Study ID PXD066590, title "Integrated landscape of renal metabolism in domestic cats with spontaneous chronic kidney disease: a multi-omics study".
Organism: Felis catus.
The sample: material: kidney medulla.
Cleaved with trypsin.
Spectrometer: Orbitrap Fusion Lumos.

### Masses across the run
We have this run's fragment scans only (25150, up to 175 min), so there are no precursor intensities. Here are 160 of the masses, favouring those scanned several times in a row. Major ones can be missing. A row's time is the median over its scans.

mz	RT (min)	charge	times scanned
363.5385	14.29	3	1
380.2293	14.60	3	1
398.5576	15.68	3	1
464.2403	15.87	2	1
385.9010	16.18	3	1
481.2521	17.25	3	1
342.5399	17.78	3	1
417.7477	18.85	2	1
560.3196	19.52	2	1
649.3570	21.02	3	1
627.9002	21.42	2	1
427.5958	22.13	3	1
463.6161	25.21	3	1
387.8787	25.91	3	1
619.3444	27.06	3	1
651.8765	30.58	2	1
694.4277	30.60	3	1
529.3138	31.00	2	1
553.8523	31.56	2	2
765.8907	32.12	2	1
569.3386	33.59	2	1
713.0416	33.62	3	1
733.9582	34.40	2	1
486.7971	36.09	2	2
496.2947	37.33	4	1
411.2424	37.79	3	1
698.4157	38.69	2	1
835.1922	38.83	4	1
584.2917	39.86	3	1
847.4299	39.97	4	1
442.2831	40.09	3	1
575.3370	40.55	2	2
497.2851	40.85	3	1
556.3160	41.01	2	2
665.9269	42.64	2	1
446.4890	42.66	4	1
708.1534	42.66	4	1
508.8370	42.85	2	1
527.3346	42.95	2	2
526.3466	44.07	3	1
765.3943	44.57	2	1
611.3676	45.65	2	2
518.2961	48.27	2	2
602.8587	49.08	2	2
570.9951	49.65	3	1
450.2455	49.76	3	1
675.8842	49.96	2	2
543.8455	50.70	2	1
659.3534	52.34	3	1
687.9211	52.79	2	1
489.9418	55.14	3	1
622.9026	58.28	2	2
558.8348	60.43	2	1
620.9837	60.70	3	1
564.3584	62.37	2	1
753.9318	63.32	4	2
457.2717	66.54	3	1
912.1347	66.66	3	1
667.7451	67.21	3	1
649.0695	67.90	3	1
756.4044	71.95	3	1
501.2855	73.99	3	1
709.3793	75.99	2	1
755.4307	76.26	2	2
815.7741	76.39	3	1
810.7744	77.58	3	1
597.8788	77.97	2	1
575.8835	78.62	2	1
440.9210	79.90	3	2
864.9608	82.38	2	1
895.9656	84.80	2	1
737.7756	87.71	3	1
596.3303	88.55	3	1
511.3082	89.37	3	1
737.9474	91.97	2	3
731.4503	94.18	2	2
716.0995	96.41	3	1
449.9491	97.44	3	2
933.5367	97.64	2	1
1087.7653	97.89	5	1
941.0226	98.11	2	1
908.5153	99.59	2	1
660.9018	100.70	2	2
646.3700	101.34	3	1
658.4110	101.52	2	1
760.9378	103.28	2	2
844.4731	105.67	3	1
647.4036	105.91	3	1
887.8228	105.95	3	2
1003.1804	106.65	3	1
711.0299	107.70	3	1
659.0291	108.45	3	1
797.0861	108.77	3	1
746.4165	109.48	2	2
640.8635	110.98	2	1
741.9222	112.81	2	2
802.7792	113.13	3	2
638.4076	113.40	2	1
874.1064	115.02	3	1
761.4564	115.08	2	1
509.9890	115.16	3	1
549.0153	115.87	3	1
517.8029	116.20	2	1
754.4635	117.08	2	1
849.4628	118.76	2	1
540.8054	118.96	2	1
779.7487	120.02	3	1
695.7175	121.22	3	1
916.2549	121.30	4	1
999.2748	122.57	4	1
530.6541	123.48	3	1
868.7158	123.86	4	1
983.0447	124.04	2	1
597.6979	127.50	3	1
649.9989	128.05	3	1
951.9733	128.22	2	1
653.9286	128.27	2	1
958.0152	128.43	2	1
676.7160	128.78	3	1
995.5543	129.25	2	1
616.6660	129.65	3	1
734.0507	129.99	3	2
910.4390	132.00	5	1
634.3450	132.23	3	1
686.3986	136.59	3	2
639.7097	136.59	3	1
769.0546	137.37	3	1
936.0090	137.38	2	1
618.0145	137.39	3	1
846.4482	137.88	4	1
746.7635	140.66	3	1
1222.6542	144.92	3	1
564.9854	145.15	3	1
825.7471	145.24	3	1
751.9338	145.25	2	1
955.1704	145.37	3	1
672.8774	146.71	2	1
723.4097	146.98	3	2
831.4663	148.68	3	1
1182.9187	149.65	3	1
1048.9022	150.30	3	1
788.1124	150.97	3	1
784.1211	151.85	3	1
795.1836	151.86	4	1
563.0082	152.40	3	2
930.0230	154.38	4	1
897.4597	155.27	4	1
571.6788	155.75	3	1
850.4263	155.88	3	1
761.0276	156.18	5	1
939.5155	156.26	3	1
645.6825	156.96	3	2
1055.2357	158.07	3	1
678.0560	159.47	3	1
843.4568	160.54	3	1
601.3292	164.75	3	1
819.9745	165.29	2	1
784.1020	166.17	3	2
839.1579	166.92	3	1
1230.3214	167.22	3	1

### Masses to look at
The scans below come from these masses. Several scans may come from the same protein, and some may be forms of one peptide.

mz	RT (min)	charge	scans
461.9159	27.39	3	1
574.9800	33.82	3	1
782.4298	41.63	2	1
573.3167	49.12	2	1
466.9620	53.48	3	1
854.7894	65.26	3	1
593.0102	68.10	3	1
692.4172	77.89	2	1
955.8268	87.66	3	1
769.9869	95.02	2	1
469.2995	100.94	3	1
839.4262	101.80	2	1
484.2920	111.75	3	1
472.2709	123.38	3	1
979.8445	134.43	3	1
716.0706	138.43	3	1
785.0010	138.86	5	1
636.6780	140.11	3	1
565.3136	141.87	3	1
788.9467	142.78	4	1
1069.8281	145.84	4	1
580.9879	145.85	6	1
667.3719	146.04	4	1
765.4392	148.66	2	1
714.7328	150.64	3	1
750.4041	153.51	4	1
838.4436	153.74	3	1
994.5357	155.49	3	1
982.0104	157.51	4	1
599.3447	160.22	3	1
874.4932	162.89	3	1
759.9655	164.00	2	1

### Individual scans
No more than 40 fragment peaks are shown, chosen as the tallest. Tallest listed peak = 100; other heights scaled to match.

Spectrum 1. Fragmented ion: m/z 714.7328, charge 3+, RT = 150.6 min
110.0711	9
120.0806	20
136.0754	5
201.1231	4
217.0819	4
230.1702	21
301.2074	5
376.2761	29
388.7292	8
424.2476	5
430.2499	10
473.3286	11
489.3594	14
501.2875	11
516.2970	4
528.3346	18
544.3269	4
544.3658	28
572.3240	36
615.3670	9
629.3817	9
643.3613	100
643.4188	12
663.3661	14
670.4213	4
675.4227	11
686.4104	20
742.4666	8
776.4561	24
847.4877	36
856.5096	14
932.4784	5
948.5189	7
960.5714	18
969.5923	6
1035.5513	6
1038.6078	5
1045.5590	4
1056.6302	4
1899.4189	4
Assignments:
b6 847.4877
y1 376.2761
b5 776.4561
whole tag 230.1702
imm. F 120.0806
b7 960.5714
b4 663.3661
y2 489.3594
y4 675.4227
y7 948.5189
y8 1035.5513
b3 516.2970
Best match: (+229.16)-TQGFLALFSGDTGEIK(+229.16)
Probability: 99%
Protein: RuvB-like helicase (RUVBL2, A0ABI7YDC1)

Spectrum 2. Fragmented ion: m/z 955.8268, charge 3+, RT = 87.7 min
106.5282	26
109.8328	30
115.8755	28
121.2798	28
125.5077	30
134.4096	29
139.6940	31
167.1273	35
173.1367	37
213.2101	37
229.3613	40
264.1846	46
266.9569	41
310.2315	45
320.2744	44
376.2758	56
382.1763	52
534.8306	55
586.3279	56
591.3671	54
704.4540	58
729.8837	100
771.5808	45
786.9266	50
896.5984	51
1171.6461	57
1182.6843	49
Assignments:
b11^2+ 729.8837
y4 704.4540
b8 1171.6461
y1 376.2758
b8^2+ 586.3279
y3 591.3671
Best match: (+229.16)-RAELVC(+57.02)VNSAEISEN(+0.98)GSDLSQK(+229.16)
Probability: 60%
Runners-up: something unlisted (40%)
Protein: Retinoic acid induced 14 (RAI14, A0ABI7Y6W0), if the peptide is right

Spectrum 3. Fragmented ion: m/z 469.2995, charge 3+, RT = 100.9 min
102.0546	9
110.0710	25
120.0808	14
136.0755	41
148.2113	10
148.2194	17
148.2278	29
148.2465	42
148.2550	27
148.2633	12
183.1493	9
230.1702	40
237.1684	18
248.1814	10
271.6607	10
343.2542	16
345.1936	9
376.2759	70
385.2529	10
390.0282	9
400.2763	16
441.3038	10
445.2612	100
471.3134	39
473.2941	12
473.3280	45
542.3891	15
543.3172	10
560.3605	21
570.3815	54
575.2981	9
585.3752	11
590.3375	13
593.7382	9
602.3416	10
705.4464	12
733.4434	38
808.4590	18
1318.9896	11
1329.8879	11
Assignments:
y1 376.2759
b3 570.3815
y2 473.3280
imm. Y 136.0755
whole tag 230.1702
b2 471.3134
b4 733.4434
y3 560.3605
y2^2+ 237.1684
b1 343.2542
a3 542.3891
a4 705.4464
Best match: (+229.16)-LQVYISPK(+229.16)
Probability: 99%
Protein: Ig-like domain-containing protein (VCAM1, A0ABI7Z2Z2)

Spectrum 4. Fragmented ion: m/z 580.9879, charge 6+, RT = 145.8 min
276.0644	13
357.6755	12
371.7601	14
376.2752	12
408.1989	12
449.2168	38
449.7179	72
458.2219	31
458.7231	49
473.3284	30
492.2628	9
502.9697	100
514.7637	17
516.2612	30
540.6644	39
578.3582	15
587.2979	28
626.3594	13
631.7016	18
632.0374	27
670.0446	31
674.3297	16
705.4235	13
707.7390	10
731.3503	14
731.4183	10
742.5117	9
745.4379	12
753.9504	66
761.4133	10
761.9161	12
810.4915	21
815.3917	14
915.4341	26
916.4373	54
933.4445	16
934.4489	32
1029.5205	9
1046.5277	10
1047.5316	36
Assignments:
y11^3+ 502.9697
y11^2+ 753.9504
b8-H2O isotope 916.4373
y12^3+ 540.6644
b9 isotope 1047.5316
b8 isotope 934.4489
y15^3+ 670.0446
b3 516.2612
b4 587.2979
y14^3+ isotope 632.0374
b8-H2O 915.4341
y12^2+ 810.4915
y14^3+ 631.7016
b8 933.4445
b5 674.3297
y13^3+ 578.3582
y4^2+ 371.7601
b6 731.3503
int. DC(+57.02) 276.0644
y10^2+ 705.4235
y11-NH3^2+ 745.4379
y16^3+ 707.7390
y17^3+ 731.4183
b9 1046.5277
y4 742.5117
Best match: (+229.16)-DGNASGTTLLEALDC(+57.02)ILPPTRPTDK(+229.16)PLR at M+1
Probability: 99%
Protein: Elongation factor 1-alpha 1 (EEF1A1, Q66RN5)

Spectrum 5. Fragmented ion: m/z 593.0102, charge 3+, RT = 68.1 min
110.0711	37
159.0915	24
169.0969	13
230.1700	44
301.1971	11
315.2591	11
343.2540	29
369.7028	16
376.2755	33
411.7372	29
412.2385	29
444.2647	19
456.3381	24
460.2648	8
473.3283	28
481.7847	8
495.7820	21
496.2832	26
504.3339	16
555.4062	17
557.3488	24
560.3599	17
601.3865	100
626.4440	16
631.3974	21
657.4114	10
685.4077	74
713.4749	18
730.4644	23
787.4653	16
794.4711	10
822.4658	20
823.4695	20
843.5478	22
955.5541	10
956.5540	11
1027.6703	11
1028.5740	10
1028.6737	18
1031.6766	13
Assignments:
y3 601.3865
b4 685.4077
whole tag 230.1700
imm. H 110.0711
y1 376.2755
b5^2+ isotope 412.2385
b5^2+ 411.7372
imm. W 159.0915
b3 557.3488
b7^2+ 495.7820
b5 isotope 823.4695
b5 822.4658
b2 444.2647
y2 504.3339
y4 787.4653
int. PA 169.0969
y3^2+ 301.1971
y6 isotope 956.5540
a5 794.4711
y6 955.5541
a4 657.4114
b6^2+ 460.2648
Best match: (+229.16)-DVLQHPAWPQK(+229.16)
Probability: 99%
Protein: Thrombospondin-like N-terminal domain-containing protein (COL18A1, A0ABI7ZPG2)

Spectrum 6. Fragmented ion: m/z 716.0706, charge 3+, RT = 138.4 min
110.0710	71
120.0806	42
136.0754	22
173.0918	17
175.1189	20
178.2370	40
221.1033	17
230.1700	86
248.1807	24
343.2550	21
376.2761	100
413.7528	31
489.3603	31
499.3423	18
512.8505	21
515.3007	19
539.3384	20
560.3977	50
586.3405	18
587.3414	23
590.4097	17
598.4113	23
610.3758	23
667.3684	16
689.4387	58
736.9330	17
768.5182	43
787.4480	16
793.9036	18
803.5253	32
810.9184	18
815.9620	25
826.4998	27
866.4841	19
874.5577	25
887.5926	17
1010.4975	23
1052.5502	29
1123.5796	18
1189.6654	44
Assignments:
y1 376.2761
whole tag 230.1700
imm. H 110.0710
y4 689.4387
y3 560.3977
b9 1189.6654
imm. F 120.0806
b5 803.5253
y5^2+ 413.7528
y2 489.3603
y5 826.4998
b6 874.5577
b1 343.2550
b12^2+ 793.9036
Best match: (+229.16)-IFSIIAEGEMHEAIK(+229.16)
Probability: 99%
Protein: Importin N-terminal domain-containing protein (IPO5, A0ABI7YHW3)

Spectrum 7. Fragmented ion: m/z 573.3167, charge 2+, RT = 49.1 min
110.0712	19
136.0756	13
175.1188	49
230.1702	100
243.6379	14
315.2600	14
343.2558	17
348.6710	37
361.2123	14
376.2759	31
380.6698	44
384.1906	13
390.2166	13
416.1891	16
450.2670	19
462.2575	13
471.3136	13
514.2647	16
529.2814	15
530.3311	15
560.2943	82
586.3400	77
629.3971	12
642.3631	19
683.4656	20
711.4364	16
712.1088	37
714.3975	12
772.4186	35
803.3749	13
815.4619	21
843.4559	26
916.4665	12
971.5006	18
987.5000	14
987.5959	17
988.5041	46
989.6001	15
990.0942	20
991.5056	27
Assignments:
whole tag 230.1702
y4 560.2943
b3 586.3400
y1 175.1188
b4 772.4186
b5 843.4559
a5 815.4619
b1 343.2558
a1 315.2600
b2 471.3136
y6 803.3749
Best match: (+229.16)-LQDWAQR
Probability: 99%
Protein: Guanidinoacetate N-methyltransferase (GAMT, A0ABI8A0P6)

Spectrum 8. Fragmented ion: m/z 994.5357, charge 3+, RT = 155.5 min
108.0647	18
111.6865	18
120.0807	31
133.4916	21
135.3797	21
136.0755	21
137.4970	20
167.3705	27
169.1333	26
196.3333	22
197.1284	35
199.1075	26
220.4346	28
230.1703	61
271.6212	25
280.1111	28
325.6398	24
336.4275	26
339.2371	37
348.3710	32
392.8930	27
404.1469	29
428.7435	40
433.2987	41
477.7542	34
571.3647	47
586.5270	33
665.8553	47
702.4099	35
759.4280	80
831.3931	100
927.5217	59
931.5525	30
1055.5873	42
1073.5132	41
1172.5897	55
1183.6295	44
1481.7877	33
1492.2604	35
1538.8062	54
Assignments:
y7 831.3931
b5 759.4280
whole tag 230.1703
b7 927.5217
y10 1172.5897
y14 1538.8062
b3 571.3647
b10 1183.6295
b9 1055.5873
y9 1073.5132
b4 702.4099
int. PV 197.1284
y13 1481.7877
imm. F 120.0807
int. PV-CO 169.1333
Best match: (+229.16)-LVEMGPAGAQFLGPVIVEIPHFGSMR
Probability: 90%
Protein: Ankyrin 3 (ANK3, A0ABI7YNX8)

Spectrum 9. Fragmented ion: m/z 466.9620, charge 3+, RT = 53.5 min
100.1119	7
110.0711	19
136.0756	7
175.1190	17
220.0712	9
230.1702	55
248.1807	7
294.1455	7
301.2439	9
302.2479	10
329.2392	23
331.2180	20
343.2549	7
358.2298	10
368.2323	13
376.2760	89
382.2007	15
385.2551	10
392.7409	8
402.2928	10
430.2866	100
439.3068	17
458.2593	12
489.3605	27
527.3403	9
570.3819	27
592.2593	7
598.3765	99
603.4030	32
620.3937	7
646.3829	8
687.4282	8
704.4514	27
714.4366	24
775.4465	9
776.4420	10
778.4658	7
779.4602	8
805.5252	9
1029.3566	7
Assignments:
b2 430.2866
b4 598.3765
y1 376.2760
whole tag 230.1702
y3 603.4030
y4 704.4514
a4 570.3819
y2 489.3605
b1 331.2180
a2 402.2928
b3 527.3403
y5-NH3^2+ 392.7409
y4-NH3 687.4282
b6-H2O 778.4658
Best match: (+229.16)-TVPAPTNLK(+229.16)
Probability: 99%
Protein: Collagen type XII alpha 1 chain (COL12A1, A0ABI7XGY5)

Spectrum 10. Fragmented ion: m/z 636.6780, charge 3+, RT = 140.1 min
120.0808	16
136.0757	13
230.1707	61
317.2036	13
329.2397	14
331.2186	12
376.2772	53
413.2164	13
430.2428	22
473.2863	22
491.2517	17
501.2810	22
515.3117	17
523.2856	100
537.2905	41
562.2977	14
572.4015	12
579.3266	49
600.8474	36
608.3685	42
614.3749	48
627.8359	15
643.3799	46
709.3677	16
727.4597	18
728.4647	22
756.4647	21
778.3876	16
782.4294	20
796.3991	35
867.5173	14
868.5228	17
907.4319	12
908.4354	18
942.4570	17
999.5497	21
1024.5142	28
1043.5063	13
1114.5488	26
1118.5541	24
Assignments:
whole tag 230.1707
b3 643.3799
y7 796.3991
y9 1024.5142
a4 728.4647
b4 756.4647
b6 999.5497
imm. F 120.0808
y6 709.3677
y7-H2O 778.3876
y5 562.2977
b1 329.2397
Best match: (+229.16)-VWQLQDLSFQTASR
Probability: 99%
Protein: UDP-glucose glycoprotein glucosyltransferase 1 (UGGT1, A0ABI7YAP5)

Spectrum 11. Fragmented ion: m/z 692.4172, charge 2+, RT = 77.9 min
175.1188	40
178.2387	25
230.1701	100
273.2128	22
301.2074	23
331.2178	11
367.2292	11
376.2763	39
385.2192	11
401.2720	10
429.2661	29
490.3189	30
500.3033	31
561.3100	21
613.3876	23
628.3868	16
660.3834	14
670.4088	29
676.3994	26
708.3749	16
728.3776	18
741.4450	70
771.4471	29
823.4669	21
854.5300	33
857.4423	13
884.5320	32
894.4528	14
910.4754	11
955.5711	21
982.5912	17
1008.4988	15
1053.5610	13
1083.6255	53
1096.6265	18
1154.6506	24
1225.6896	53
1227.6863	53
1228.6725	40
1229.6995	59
Assignments:
whole tag 230.1701
b6 741.4450
y10 1083.6255
y1 175.1188
b7 854.5300
y8 884.5320
b3 500.3033
b5 670.4088
y7 771.4471
b2 429.2661
b1 301.2074
b4 613.3876
a1 273.2128
y9 955.5711
b9 1096.6265
b8 982.5912
y3-NH3 385.2192
a2 401.2720
Best match: (+229.16)-AQALGALQNIR
Probability: 99%
Protein: Collagen type XII alpha 1 chain (COL12A1, A0ABI7XGY5)
Likely interfering peptide: (+229.16)-TTEFWNK(+229.16), charge 2, m/z 692.39; its peaks: y1 376.2763, y2 490.3189, b3 561.3100, y3 676.3994, b4 708.3749, y4 823.4669, b5 894.4528, b6 1008.4988, y6 1053.5610

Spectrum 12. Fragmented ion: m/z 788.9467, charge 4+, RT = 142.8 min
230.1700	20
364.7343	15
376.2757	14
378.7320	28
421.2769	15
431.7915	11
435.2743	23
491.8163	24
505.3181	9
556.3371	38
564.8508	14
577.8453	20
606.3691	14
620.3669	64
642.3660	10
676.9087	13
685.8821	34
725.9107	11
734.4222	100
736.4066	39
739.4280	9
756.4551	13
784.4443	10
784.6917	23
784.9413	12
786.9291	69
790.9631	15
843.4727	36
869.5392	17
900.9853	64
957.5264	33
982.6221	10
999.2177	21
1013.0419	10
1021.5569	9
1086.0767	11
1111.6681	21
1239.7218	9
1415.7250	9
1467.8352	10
Assignments:
b10^2+ 734.4222
y9^2+ 786.9291
b8^2+ 620.3669
y11^2+ 900.9853
y8^2+ 736.4066
b7^2+ 556.3371
y10^2+ 843.4727
y7^2+ 685.8821
y12^2+ 957.5264
b4^2+ 378.7320
b6^2+ 491.8163
p-NH3^4+ 784.6917
b5^2+ 435.2743
b7 1111.6681
whole tag 230.1700
y5^2+ 577.8453
b5 869.5392
b11^2+ 790.9631
y1 376.2757
b9^2+ 676.9087
b4 756.4551
p-NH3^4+ isotope 784.9413
y14^2+ 1086.0767
y3^2+ 431.7915
b10-NH3^2+ 725.9107
b10 1467.8352
b6 982.6221
p-H2O^4+ 784.4443
y13-NH3^2+ 1013.0419
y6^2+ 642.3660
y13^2+ 1021.5569
y2 505.3181
b4-NH3 739.4280
b8 1239.7218
Best match: (+229.16)-RIQEIIEQLDITTSEYEK(+229.16)EK(+229.16)
Probability: 99%
Protein: 60 kDa heat shock protein, mitochondrial (A0ABI7YC12)

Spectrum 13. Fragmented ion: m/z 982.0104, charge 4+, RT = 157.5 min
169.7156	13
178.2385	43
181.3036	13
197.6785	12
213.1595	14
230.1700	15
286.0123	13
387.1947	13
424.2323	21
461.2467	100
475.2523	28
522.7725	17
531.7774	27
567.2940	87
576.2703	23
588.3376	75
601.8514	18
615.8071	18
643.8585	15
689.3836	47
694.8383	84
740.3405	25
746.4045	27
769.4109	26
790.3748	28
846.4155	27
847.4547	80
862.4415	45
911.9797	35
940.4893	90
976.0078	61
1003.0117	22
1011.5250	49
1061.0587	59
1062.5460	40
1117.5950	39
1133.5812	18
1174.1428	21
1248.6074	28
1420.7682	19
Assignments:
y4 461.2467
y16^2+ 940.4893
b6 847.4547
b3 588.3376
y17^2+ 976.0078
y19^2+ 1061.0587
y18^2+ 1011.5250
b4 689.3836
y14^2+ 862.4415
b8 1062.5460
y20^2+ 1117.5950
y15^2+ 911.9797
b10 1248.6074
b2 475.2523
b5 746.4045
y12^2+ 769.4109
y5 576.2703
y18-NH3^2+ 1003.0117
y21^2+ 1174.1428
b9 1133.5812
whole tag 230.1700
int. VL 213.1595
y3-NH3 387.1947
Best match: (+229.16)-NMITGTSQADC(+57.02)AVLIVAAGVGEFEAGISK(+229.16)N(+0.98)GQTR
Probability: 98%
Protein: Elongation factor 1-alpha 1 (EEF1A1, Q66RN5)

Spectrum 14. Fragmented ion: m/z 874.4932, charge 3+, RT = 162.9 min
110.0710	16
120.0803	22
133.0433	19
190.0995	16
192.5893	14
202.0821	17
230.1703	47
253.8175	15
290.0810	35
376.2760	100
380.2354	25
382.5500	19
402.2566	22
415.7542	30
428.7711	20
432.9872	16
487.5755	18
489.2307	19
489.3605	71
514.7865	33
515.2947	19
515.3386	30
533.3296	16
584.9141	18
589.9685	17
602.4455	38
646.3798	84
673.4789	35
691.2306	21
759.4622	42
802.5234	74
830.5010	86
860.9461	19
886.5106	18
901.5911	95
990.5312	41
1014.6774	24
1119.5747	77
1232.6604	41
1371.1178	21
Assignments:
y1 376.2760
y6 901.5911
b6 830.5010
b4 646.3798
b8 1119.5747
y5 802.5234
y2 489.3605
whole tag 230.1703
b5 759.4622
b7 990.5312
b9 1232.6604
y3 602.4455
y4 673.4789
int. C(+57.02)E 290.0810
b3 515.3386
y7 1014.6774
b2 402.2566
imm. C(cam) 133.0433
int. SN 202.0821
Best match: (+229.16)-TALMLAC(+57.02)EISSSNIVEALIK(+229.16)
Probability: 99%
Protein: Retinoic acid induced 14 (RAI14, A0ABI7Y6W0)

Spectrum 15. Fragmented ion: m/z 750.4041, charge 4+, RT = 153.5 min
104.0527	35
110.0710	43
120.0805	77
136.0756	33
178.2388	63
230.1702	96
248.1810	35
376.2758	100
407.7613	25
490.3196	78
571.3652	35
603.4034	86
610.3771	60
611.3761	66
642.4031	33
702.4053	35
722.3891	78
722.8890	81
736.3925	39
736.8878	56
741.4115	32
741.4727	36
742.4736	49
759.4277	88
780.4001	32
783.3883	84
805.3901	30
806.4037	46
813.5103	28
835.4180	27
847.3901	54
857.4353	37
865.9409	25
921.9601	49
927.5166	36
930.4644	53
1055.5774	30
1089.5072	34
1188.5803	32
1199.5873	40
Assignments:
whole tag 230.1702
b5 759.4277
y7-CH4SO 783.3883
imm. F 120.0805
y7 847.3901
imm. H 110.0710
b7 927.5166
b3 571.3652
imm. M 104.0527
b4 702.4053
y9 1089.5072
y10 1188.5803
b5-H2O 741.4115
b9 1055.5774
Best match: (+229.16)-LVEMGPAGAQFLGPVIVEIPHFGSM(+15.99)R at M+1
Probability: 90%
Protein: Ankyrin 3 (ANK3, A0ABI7YNX8)

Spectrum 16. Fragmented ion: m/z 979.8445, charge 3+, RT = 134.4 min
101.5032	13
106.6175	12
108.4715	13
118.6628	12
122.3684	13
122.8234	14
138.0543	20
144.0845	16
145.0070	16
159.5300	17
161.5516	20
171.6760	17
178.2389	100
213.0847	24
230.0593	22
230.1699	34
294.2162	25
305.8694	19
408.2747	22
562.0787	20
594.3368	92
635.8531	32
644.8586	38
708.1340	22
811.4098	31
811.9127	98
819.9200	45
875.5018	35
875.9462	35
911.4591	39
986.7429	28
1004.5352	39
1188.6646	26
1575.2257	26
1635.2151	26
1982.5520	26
Assignments:
b6^2+ 594.3368
y10 1004.5352
b7^2+ 644.8586
y17^2+ 875.9462
y9 875.5018
whole tag 230.1699
b7-H2O^2+ 635.8531
b10^2+ 811.4098
y12 1188.6646
b1^2+ 294.2162
b3^2+ 408.2747
Best match: (+229.16)-K(+229.16)VEEQDTMSDQALEALSASLGTR
Probability: 90%
Protein: Calpastatin (CAST, A0ABI7WUM1)

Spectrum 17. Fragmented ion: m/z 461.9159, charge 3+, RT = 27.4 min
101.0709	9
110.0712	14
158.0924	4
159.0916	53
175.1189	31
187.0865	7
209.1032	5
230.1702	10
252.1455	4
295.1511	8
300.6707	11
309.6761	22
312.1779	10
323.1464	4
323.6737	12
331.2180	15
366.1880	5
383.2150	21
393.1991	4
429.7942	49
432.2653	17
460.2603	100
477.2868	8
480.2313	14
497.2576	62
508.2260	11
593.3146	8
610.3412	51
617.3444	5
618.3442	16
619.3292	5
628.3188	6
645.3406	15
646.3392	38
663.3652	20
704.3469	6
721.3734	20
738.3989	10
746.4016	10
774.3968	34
Assignments:
b2 460.2603
y4 497.2576
imm. W 159.0916
y5 610.3412
b3 646.3392
b4 774.3968
y1 175.1189
y3 383.2150
y6-NH3 721.3734
a2 432.2653
a3 618.3442
b1 331.2180
imm. H 110.0712
y4-NH3 480.2313
y2 312.1779
whole tag 230.1702
y6 738.3989
a4 746.4016
imm. Q 101.0709
y5-NH3 593.3146
y2-NH3 295.1511
y3-NH3 366.1880
int. AH 209.1032
y1-NH3 158.0924
int. NAH 323.1464
Best match: (+229.16)-TEWQLNAHR
Probability: 99%
Protein: Collagen type XII alpha 1 chain (COL12A1, A0ABI7XGY5)

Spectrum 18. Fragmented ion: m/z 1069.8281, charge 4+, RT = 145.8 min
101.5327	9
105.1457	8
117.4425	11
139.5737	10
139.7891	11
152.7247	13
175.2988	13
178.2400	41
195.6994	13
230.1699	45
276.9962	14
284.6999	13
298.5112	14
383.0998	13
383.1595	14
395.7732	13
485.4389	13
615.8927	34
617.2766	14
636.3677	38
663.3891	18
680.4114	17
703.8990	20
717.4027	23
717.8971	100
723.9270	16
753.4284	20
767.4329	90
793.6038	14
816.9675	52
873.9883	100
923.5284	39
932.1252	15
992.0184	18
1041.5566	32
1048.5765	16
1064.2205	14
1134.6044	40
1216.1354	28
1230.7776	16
Assignments:
b8^2+ 717.8971
b11^2+ 873.9883
b9^2+ 767.4329
b10^2+ 816.9675
whole tag 230.1699
y16^2+ 1134.6044
b12^2+ 923.5284
b7^2+ 636.3677
y7^2+ 615.8927
y14^2+ 1041.5566
y17^2+ 1216.1354
y13^2+ 992.0184
y4 663.3891
y8^2+ 680.4114
y9^2+ 723.9270
b14^2+ 1048.5765
y7 1230.7776
Best match: (+229.16)-DLK(+229.16)PETEYVVNVYSVVEDEYSEPLK(+229.16)GTEK(+229.16)
Probability: 99%
Protein: Collagen type XII alpha 1 chain (COL12A1, A0ABI7XGY5)

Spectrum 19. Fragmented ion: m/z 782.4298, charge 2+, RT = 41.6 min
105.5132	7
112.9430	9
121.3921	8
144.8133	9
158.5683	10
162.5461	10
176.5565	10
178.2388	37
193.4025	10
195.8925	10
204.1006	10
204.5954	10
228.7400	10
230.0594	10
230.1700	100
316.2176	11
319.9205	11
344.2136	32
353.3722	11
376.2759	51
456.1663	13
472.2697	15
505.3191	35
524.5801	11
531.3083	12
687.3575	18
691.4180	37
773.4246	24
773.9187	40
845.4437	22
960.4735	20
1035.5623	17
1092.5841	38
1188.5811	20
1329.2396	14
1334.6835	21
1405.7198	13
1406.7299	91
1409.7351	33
Assignments:
whole tag 230.1700
y1 376.2759
p-NH3^2+ 773.9187
y8 1092.5841
y4 691.4180
y2 505.3191
b1 344.2136
p-H2O^2+ 773.4246
b7 960.4735
b9 1188.5811
b5 687.3575
y7 1035.5623
b2 472.2697
a1 316.2176
Best match: (+229.16)-NQGGTWSVEK(+229.16)
Probability: 99%
Protein: Methanethiol oxidase (SELENBP1, A0ABI7Z859)

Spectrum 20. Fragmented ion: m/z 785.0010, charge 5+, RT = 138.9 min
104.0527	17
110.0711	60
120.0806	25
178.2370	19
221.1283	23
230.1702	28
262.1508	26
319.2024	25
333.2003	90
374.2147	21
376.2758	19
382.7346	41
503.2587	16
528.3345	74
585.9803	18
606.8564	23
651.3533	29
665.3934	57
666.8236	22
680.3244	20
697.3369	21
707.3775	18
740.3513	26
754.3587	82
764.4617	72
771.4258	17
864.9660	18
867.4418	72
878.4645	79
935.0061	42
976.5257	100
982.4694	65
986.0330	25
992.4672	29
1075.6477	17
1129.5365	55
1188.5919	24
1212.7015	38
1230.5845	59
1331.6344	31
Assignments:
b16-H2O^2+ 976.5257
b4^2+ 333.2003
y7 754.3587
b14^2+ 878.4645
b3 528.3345
b5 764.4617
y8 867.4418
y9 982.4694
imm. H 110.0711
y11 1230.5845
b4 665.3934
y10 1129.5365
b15^2+ 935.0061
b5^2+ 382.7346
b9 1212.7015
y12 1331.6344
whole tag 230.1702
imm. F 120.0806
b9^2+ 606.8564
y6 697.3369
y3 374.2147
b14^3+ 585.9803
imm. M 104.0527
b8 1075.6477
y4 503.2587
Best match: (+229.16)-LGQHVPTLHPTSEELTIAGMTFTTFDLGGHEQAR
Probability: 90%
Protein: small monomeric GTPase (SAR1A, A0ABI7YVJ0)

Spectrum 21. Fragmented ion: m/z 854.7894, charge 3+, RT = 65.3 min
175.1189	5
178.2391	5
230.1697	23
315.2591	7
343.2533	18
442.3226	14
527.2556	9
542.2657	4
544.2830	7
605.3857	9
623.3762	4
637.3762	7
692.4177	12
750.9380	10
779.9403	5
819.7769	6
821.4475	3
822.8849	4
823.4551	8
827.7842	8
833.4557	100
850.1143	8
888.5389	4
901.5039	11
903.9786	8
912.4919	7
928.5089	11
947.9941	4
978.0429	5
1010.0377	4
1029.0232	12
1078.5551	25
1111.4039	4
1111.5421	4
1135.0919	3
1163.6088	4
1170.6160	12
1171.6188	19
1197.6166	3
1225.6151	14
Assignments:
p-CH4SO^3+ 833.4557
whole tag 230.1697
b1 343.2533
b2 442.3226
y12-CH4SO 1225.6151
b4 692.4177
y5-NH3 527.2556
b3 605.3857
y5 544.2830
b10^2+ 637.3762
y9-CH4SO 912.4919
a1 315.2591
y1 175.1189
b17^2+ 1010.0377
b6 888.5389
b20-H2O^2+ 1135.0919
Best match: (+229.16)-IVYSPVAGTRPSESM(+15.99)VVPGNTR
Probability: 90%
Protein: Collagen type XII alpha 1 chain (COL12A1, A0ABI7XGY5)

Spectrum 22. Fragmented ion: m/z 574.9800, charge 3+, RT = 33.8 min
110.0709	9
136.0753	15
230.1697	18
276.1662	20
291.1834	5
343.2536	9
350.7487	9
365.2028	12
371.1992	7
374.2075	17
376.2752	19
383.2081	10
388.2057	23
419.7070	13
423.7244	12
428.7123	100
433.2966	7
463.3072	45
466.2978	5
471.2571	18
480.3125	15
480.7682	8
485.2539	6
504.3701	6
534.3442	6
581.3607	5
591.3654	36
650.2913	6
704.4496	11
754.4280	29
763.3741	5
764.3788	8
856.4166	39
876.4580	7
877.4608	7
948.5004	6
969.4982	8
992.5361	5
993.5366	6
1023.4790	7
Assignments:
b5^2+ 428.7123
y2 463.3072
b5 856.4166
y3 591.3654
y4 754.4280
y1 376.2752
whole tag 230.1697
b2 480.3125
imm. Y 136.0753
b5-H2O^2+ 419.7070
imm. H 110.0709
b1 343.2536
b6 969.4982
b4^2+ 371.1992
b6^2+ 485.2539
b3 581.3607
b3^2+ 291.1834
Best match: (+229.16)-LHTC(+57.02)DIYQSK(+229.16)
Probability: 99%
Protein: Angiotensin-converting enzyme (ACE, A0ABI7Z7Y4)

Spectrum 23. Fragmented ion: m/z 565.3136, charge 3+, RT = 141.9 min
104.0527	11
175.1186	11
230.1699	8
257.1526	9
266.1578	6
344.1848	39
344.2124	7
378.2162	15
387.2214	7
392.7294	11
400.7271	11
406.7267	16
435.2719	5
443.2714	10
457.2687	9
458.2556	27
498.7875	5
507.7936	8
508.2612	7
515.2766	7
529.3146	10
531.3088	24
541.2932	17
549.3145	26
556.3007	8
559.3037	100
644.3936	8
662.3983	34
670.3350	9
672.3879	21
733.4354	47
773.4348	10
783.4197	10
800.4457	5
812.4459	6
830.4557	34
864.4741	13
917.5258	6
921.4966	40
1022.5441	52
Assignments:
b4 559.3037
y9 1022.5441
y6 733.4354
y8 921.4966
b7 830.4557
y5 662.3983
b3 458.2556
y4 549.3145
a4 531.3088
b5 672.3879
b4-H2O 541.2932
y7 864.4741
y1 175.1186
imm. M 104.0527
b6 773.4348
a5 644.3936
whole tag 230.1699
b2 344.2124
b7-H2O 812.4459
y3 435.2719
Best match: (+229.16)-GGNTLTGMALNFIR
Probability: 99%
Protein: Collagen type XII alpha 1 chain (COL12A1, A0ABI7XGY5)

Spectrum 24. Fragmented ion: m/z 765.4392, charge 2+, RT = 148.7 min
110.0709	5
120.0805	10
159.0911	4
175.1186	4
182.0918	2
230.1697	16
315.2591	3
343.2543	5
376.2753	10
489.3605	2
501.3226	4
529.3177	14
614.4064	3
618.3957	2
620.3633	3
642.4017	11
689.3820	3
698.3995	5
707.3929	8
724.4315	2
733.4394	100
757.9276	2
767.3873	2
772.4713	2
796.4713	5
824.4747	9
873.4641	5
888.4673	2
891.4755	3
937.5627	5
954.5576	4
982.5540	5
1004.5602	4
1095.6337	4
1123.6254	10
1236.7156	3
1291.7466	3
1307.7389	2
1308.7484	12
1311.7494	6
Assignments:
p-CH4SO^2+ 733.4394
whole tag 230.1697
b3 529.3177
b4 642.4017
y10-CH4SO 1123.6254
y7-CH4SO 824.4747
b1 343.2543
b6 796.4713
y8-CH4SO 937.5627
b7 982.5540
b8 1095.6337
y1 175.1186
a7 954.5576
a3 501.3226
imm. W 159.0911
a1 315.2591
a4 614.4064
y7 888.4673
Best match: (+229.16)-LGELPGWILM(+15.99)R
Probability: 99%
Protein: ATP synthase F(0) complex subunit f, mitochondrial (ATP5MF, A0ABI7WET9)

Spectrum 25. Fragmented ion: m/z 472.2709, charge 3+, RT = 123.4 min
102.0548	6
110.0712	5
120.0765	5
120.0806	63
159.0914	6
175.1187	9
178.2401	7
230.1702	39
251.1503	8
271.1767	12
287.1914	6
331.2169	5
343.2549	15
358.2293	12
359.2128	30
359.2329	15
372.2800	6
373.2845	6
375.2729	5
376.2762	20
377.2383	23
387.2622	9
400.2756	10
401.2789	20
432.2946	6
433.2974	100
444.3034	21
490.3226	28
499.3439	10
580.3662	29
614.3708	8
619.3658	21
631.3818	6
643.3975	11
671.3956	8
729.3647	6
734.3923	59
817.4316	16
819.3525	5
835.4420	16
Assignments:
y2 433.2974
imm. F 120.0806
b4 734.3923
whole tag 230.1702
y3 580.3662
b2 490.3226
b1 377.2383
b3 619.3658
y1 376.2762
b5-H2O 817.4316
b5 835.4420
imm. E 102.0548
Best match: (+229.16)-FLEDTFGK(+229.16)
Probability: 99%
Protein: Lysosomal alpha-mannosidase (MAN2B1, O46432)

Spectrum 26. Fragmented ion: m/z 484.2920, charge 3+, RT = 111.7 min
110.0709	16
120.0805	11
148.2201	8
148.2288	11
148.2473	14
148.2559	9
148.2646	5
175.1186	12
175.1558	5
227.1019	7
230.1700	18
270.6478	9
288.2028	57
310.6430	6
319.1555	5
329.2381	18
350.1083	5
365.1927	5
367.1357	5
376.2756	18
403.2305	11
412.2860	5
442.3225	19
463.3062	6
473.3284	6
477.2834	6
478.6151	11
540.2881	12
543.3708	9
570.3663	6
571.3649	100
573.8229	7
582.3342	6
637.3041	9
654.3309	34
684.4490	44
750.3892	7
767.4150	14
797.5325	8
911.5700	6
Assignments:
b3 571.3649
y2 288.2028
b4 684.4490
y5 654.3309
b2 442.3225
b1 329.2381
whole tag 230.1700
imm. H 110.0709
y6 767.4150
y4 540.2881
y1 175.1186
y3 403.2305
p-NH3^3+ 478.6151
y5-NH3 637.3041
y4^2+ 270.6478
a3 543.3708
b5 797.5325
y6-NH3 750.3892
b8-NH3^2+ 573.8229
b6 911.5700
b8^2+ 582.3342
y5-NH3^2+ 319.1555
int. NHD 367.1357
int. LNH 365.1927
Best match: (+229.16)-VLEILNHDLR
Probability: 99%
Protein: Lariat debranching enzyme C-terminal domain-containing protein (DBR1, A0ABI7Y9H4)

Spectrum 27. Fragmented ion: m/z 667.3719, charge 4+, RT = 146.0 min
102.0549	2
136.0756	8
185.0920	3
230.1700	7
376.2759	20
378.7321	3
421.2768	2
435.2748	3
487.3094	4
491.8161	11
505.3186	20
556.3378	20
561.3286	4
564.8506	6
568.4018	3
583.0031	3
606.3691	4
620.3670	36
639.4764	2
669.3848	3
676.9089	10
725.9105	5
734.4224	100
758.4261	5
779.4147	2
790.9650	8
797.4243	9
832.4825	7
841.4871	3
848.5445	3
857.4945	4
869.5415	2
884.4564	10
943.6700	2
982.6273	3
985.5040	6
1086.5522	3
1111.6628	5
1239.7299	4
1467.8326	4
Relative to scan 12, the neutral mass is about 486.30 Da lighter. Recurring here: scan 12's b8, b8^2+, b9^2+, b10, b10^2+, b11^2+, y1 and y2.
Assignments:
b10^2+ 734.4224
b8^2+ 620.3670
y2 505.3186
b7^2+ 556.3378
y1 376.2759
b6^2+ 491.8161
y5 884.4564
b9^2+ 676.9089
y4 797.4243
imm. Y 136.0756
b11^2+ 790.9650
b12-H2O^2+ 832.4825
whole tag 230.1700
y6 985.5040
b10-NH3^2+ 725.9105
b7 1111.6628
b10 1467.8326
y2-H2O 487.3094
b8 1239.7299
b6 982.6273
b5^2+ 435.2748
y7 1086.5522
b4^2+ 378.7321
b12^2+ 841.4871
y4-H2O 779.4147
imm. E 102.0549
b5 869.5415
Best match: (+229.16)-RIQEIIEQLDITTSEYEK(+229.16)
Probability: 99%
Protein: 60 kDa heat shock protein, mitochondrial (A0ABI7YC12)

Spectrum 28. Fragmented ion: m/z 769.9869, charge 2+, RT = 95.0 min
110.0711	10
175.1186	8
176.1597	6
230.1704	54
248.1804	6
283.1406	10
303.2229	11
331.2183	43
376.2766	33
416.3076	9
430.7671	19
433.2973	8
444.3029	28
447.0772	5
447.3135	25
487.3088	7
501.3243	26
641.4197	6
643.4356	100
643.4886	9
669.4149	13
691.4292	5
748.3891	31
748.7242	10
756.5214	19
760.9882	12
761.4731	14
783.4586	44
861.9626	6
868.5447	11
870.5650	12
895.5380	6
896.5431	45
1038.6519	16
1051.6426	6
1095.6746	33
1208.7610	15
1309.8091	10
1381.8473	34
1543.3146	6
Assignments:
y4 643.4356
whole tag 230.1704
b7 896.5431
b6 783.4586
b1 331.2183
y1 376.2766
y9 1095.6746
b2 444.3029
b3 501.3243
y2 447.3135
y5 756.5214
y8 1038.6519
y10 1208.7610
p-NH3^2+ 761.4731
b5 669.4149
p-H2O^2+ 760.9882
y6 870.5650
a1 303.2229
a7 868.5447
int. PAN 283.1406
a2 416.3076
a5 641.4197
Best match: (+229.16)-TLGPANLPVAK(+229.16)
Probability: 99%
Protein: Angiotensin-converting enzyme (ACE, A0ABI7Z7Y4)

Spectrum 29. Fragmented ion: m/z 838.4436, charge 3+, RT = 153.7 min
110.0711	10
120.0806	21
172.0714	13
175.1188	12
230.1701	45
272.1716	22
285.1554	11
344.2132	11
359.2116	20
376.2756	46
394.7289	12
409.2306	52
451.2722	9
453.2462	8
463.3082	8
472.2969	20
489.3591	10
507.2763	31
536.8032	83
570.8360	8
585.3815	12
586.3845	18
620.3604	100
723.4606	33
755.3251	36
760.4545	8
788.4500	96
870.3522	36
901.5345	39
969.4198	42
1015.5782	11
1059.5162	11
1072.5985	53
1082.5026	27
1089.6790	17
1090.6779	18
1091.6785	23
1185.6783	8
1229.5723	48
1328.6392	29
Assignments:
b3 620.3604
b5 788.4500
b8 1072.5985
y3 409.2306
y10 1229.5723
whole tag 230.1701
y8 969.4198
b6 901.5345
y7 870.3522
y6 755.3251
b2 507.2763
y11 1328.6392
y9 1082.5026
y2 272.1716
imm. F 120.0806
int. NG 172.0714
y1 175.1188
b1 344.2132
int. ING 285.1554
b7 1015.5782
imm. H 110.0711
b9 1185.6783
int. PAING 453.2462
a5 760.4545
Best match: (+229.16)-NYLPAINGIVFLVDC(+57.02)ADHPR
Probability: 99%
Protein: small monomeric GTPase (SAR1A, A0ABI7YVJ0)

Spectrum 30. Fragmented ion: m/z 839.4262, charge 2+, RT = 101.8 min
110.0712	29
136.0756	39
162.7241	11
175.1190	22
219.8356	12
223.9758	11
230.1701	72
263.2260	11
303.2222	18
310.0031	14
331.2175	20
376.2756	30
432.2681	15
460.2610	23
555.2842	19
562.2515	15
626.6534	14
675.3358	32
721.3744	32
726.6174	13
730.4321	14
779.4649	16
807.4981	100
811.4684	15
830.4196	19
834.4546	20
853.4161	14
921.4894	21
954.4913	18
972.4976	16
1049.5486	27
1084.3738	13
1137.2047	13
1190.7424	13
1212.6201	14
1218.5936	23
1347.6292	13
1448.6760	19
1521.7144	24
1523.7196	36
Assignments:
whole tag 230.1701
imm. Y 136.0756
b4 721.3744
b7 1049.5486
y9 1218.5936
b2 460.2610
y1 175.1190
b6 921.4894
b5 834.4546
b1 331.2175
p-H2O^2+ 830.4196
a1 303.2222
a2 432.2681
b8 1212.6201
y10 1347.6292
Best match: (+229.16)-TEFNLSQYYQR
Probability: 99%
Protein: Collagen type XII alpha 1 chain (COL12A1, A0ABI7XGY5)

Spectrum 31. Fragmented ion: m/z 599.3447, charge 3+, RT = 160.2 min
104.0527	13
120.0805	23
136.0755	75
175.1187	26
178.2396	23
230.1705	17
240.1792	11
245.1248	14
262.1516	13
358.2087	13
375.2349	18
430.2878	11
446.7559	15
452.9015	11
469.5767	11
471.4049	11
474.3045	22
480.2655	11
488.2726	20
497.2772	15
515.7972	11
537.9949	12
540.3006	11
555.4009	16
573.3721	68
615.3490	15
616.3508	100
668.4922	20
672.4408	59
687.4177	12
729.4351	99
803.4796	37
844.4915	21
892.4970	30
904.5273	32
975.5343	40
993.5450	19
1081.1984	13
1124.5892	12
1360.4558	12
Assignments:
b4 616.3508
b5 729.4351
imm. Y 136.0755
y5 573.3721
y6 672.4408
b7-H2O 975.5343
y7 803.4796
y8 904.5273
b6 892.4970
y1 175.1187
y4 474.3045
b7 993.5450
y3 375.2349
whole tag 230.1705
y2-NH3 245.1248
imm. M 104.0527
y2 262.1516
y3-NH3 358.2087
b8 1124.5892
Best match: (+229.16)-SAIDLYTMVVVLSR
Probability: 98%
Protein: Very long-chain specific acyl-CoA dehydrogenase, mitochondrial (ACADVL, A0ABI7XMS7)

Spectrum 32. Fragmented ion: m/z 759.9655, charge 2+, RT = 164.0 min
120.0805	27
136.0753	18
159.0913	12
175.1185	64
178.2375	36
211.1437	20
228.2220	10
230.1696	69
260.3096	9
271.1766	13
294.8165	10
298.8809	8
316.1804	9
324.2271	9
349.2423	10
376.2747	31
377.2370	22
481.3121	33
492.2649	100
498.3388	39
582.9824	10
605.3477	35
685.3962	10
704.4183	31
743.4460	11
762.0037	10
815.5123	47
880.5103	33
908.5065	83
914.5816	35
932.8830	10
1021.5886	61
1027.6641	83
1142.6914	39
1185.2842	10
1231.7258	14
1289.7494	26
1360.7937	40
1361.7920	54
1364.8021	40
Assignments:
b2 492.2649
y9 1027.6641
b6 908.5065
whole tag 230.1696
y1 175.1185
b7 1021.5886
y7 815.5123
y10 1142.6914
y4 498.3388
y8 914.5816
b3 605.3477
y4-NH3 481.3121
a6 880.5103
b4 704.4183
imm. F 120.0805
b1 377.2370
int. IP 211.1437
b9 1231.7258
y2-NH3 271.1766
a1 349.2423
int. IPL 324.2271
Best match: (+229.16)-FDLVGFIPLLR
Probability: 99%
Protein: Protein VAC14 homolog (VAC14, A0ABI7WB28)

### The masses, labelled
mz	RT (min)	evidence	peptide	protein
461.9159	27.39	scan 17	(+229.16)-TEWQLNAHR	COL12A1
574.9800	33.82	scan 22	(+229.16)-LHTC(+57.02)DIYQSK(+229.16)	ACE
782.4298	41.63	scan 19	(+229.16)-NQGGTWSVEK(+229.16)	SELENBP1
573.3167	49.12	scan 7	(+229.16)-LQDWAQR	GAMT
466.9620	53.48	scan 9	(+229.16)-TVPAPTNLK(+229.16)	COL12A1
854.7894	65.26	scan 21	(+229.16)-IVYSPVAGTRPSESM(+15.99)VVPGNTR	COL12A1
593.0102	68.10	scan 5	(+229.16)-DVLQHPAWPQK(+229.16)	COL18A1
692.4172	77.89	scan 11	(+229.16)-AQALGALQNIR	COL12A1
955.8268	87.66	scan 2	(+229.16)-RAELVC(+57.02)VNSAEISEN(+0.98)GSDLSQK(+229.16) (uncertain)	RAI14, if the peptide is right
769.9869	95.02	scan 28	(+229.16)-TLGPANLPVAK(+229.16)	ACE
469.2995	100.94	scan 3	(+229.16)-LQVYISPK(+229.16)	VCAM1
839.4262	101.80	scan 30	(+229.16)-TEFNLSQYYQR	COL12A1
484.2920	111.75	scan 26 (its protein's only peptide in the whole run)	(+229.16)-VLEILNHDLR	DBR1 (rests on one peptide)
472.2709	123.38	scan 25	(+229.16)-FLEDTFGK(+229.16)	MAN2B1
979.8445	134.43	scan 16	(+229.16)-K(+229.16)VEEQDTMSDQALEALSASLGTR	CAST
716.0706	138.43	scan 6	(+229.16)-IFSIIAEGEMHEAIK(+229.16)	IPO5
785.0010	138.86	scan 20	(+229.16)-LGQHVPTLHPTSEELTIAGMTFTTFDLGGHEQAR	SAR1A
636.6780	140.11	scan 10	(+229.16)-VWQLQDLSFQTASR	UGGT1
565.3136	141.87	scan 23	(+229.16)-GGNTLTGMALNFIR	COL12A1
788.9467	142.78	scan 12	(+229.16)-RIQEIIEQLDITTSEYEK(+229.16)EK(+229.16)	60 kDa heat shock protein, mitochondrial (A0ABI7YC12)
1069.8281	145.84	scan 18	(+229.16)-DLK(+229.16)PETEYVVNVYSVVEDEYSEPLK(+229.16)GTEK(+229.16)	COL12A1
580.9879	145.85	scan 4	(+229.16)-DGNASGTTLLEALDC(+57.02)ILPPTRPTDK(+229.16)PLR at M+1	EEF1A1
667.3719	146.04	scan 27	(+229.16)-RIQEIIEQLDITTSEYEK(+229.16)	60 kDa heat shock protein, mitochondrial (A0ABI7YC12)
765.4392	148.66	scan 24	(+229.16)-LGELPGWILM(+15.99)R	ATP5MF
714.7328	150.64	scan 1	(+229.16)-TQGFLALFSGDTGEIK(+229.16)	RUVBL2
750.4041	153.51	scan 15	(+229.16)-LVEMGPAGAQFLGPVIVEIPHFGSM(+15.99)R at M+1	ANK3
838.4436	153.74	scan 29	(+229.16)-NYLPAINGIVFLVDC(+57.02)ADHPR	SAR1A
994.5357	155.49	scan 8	(+229.16)-LVEMGPAGAQFLGPVIVEIPHFGSMR	ANK3
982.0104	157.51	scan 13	(+229.16)-NMITGTSQADC(+57.02)AVLIVAAGVGEFEAGISK(+229.16)N(+0.98)GQTR	EEF1A1
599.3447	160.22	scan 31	(+229.16)-SAIDLYTMVVVLSR	ACADVL
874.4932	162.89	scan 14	(+229.16)-TALMLAC(+57.02)EISSSNIVEALIK(+229.16)	RAI14
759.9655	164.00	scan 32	(+229.16)-FDLVGFIPLLR	VAC14

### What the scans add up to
- Scans 4 and 13: 2 peptides of Elongation factor 1-alpha 1 (EEF1A1, Q66RN5). These scans cover residues 101-134 and 220-247 of its 462 residues.
- Scans 9, 11, 17, 18, 21, 23 and 30: 7 peptides of Collagen type XII alpha 1 chain (COL12A1, A0ABI7XGY5). These scans cover residues 190-200, 1249-1257, 1273-1286, 1443-1471, 1653-1661, 1965-1986 and 2384-2394 of its 3062 residues.
- Scans 12 and 27: 2 peptides of 60 kDa heat shock protein, mitochondrial (A0ABI7YC12). These scans cover residues 360-379 of its 563 residues.
- Scans 20 and 29: 2 peptides of small monomeric GTPase (SAR1A, A0ABI7YVJ0). These scans cover residues 50-83 and 88-107 of its 198 residues.
- Scans 22 and 28: 2 peptides of Angiotensin-converting enzyme (ACE, A0ABI7Z7Y4). These scans cover residues 135-145 and 1162-1171 of its 1316 residues.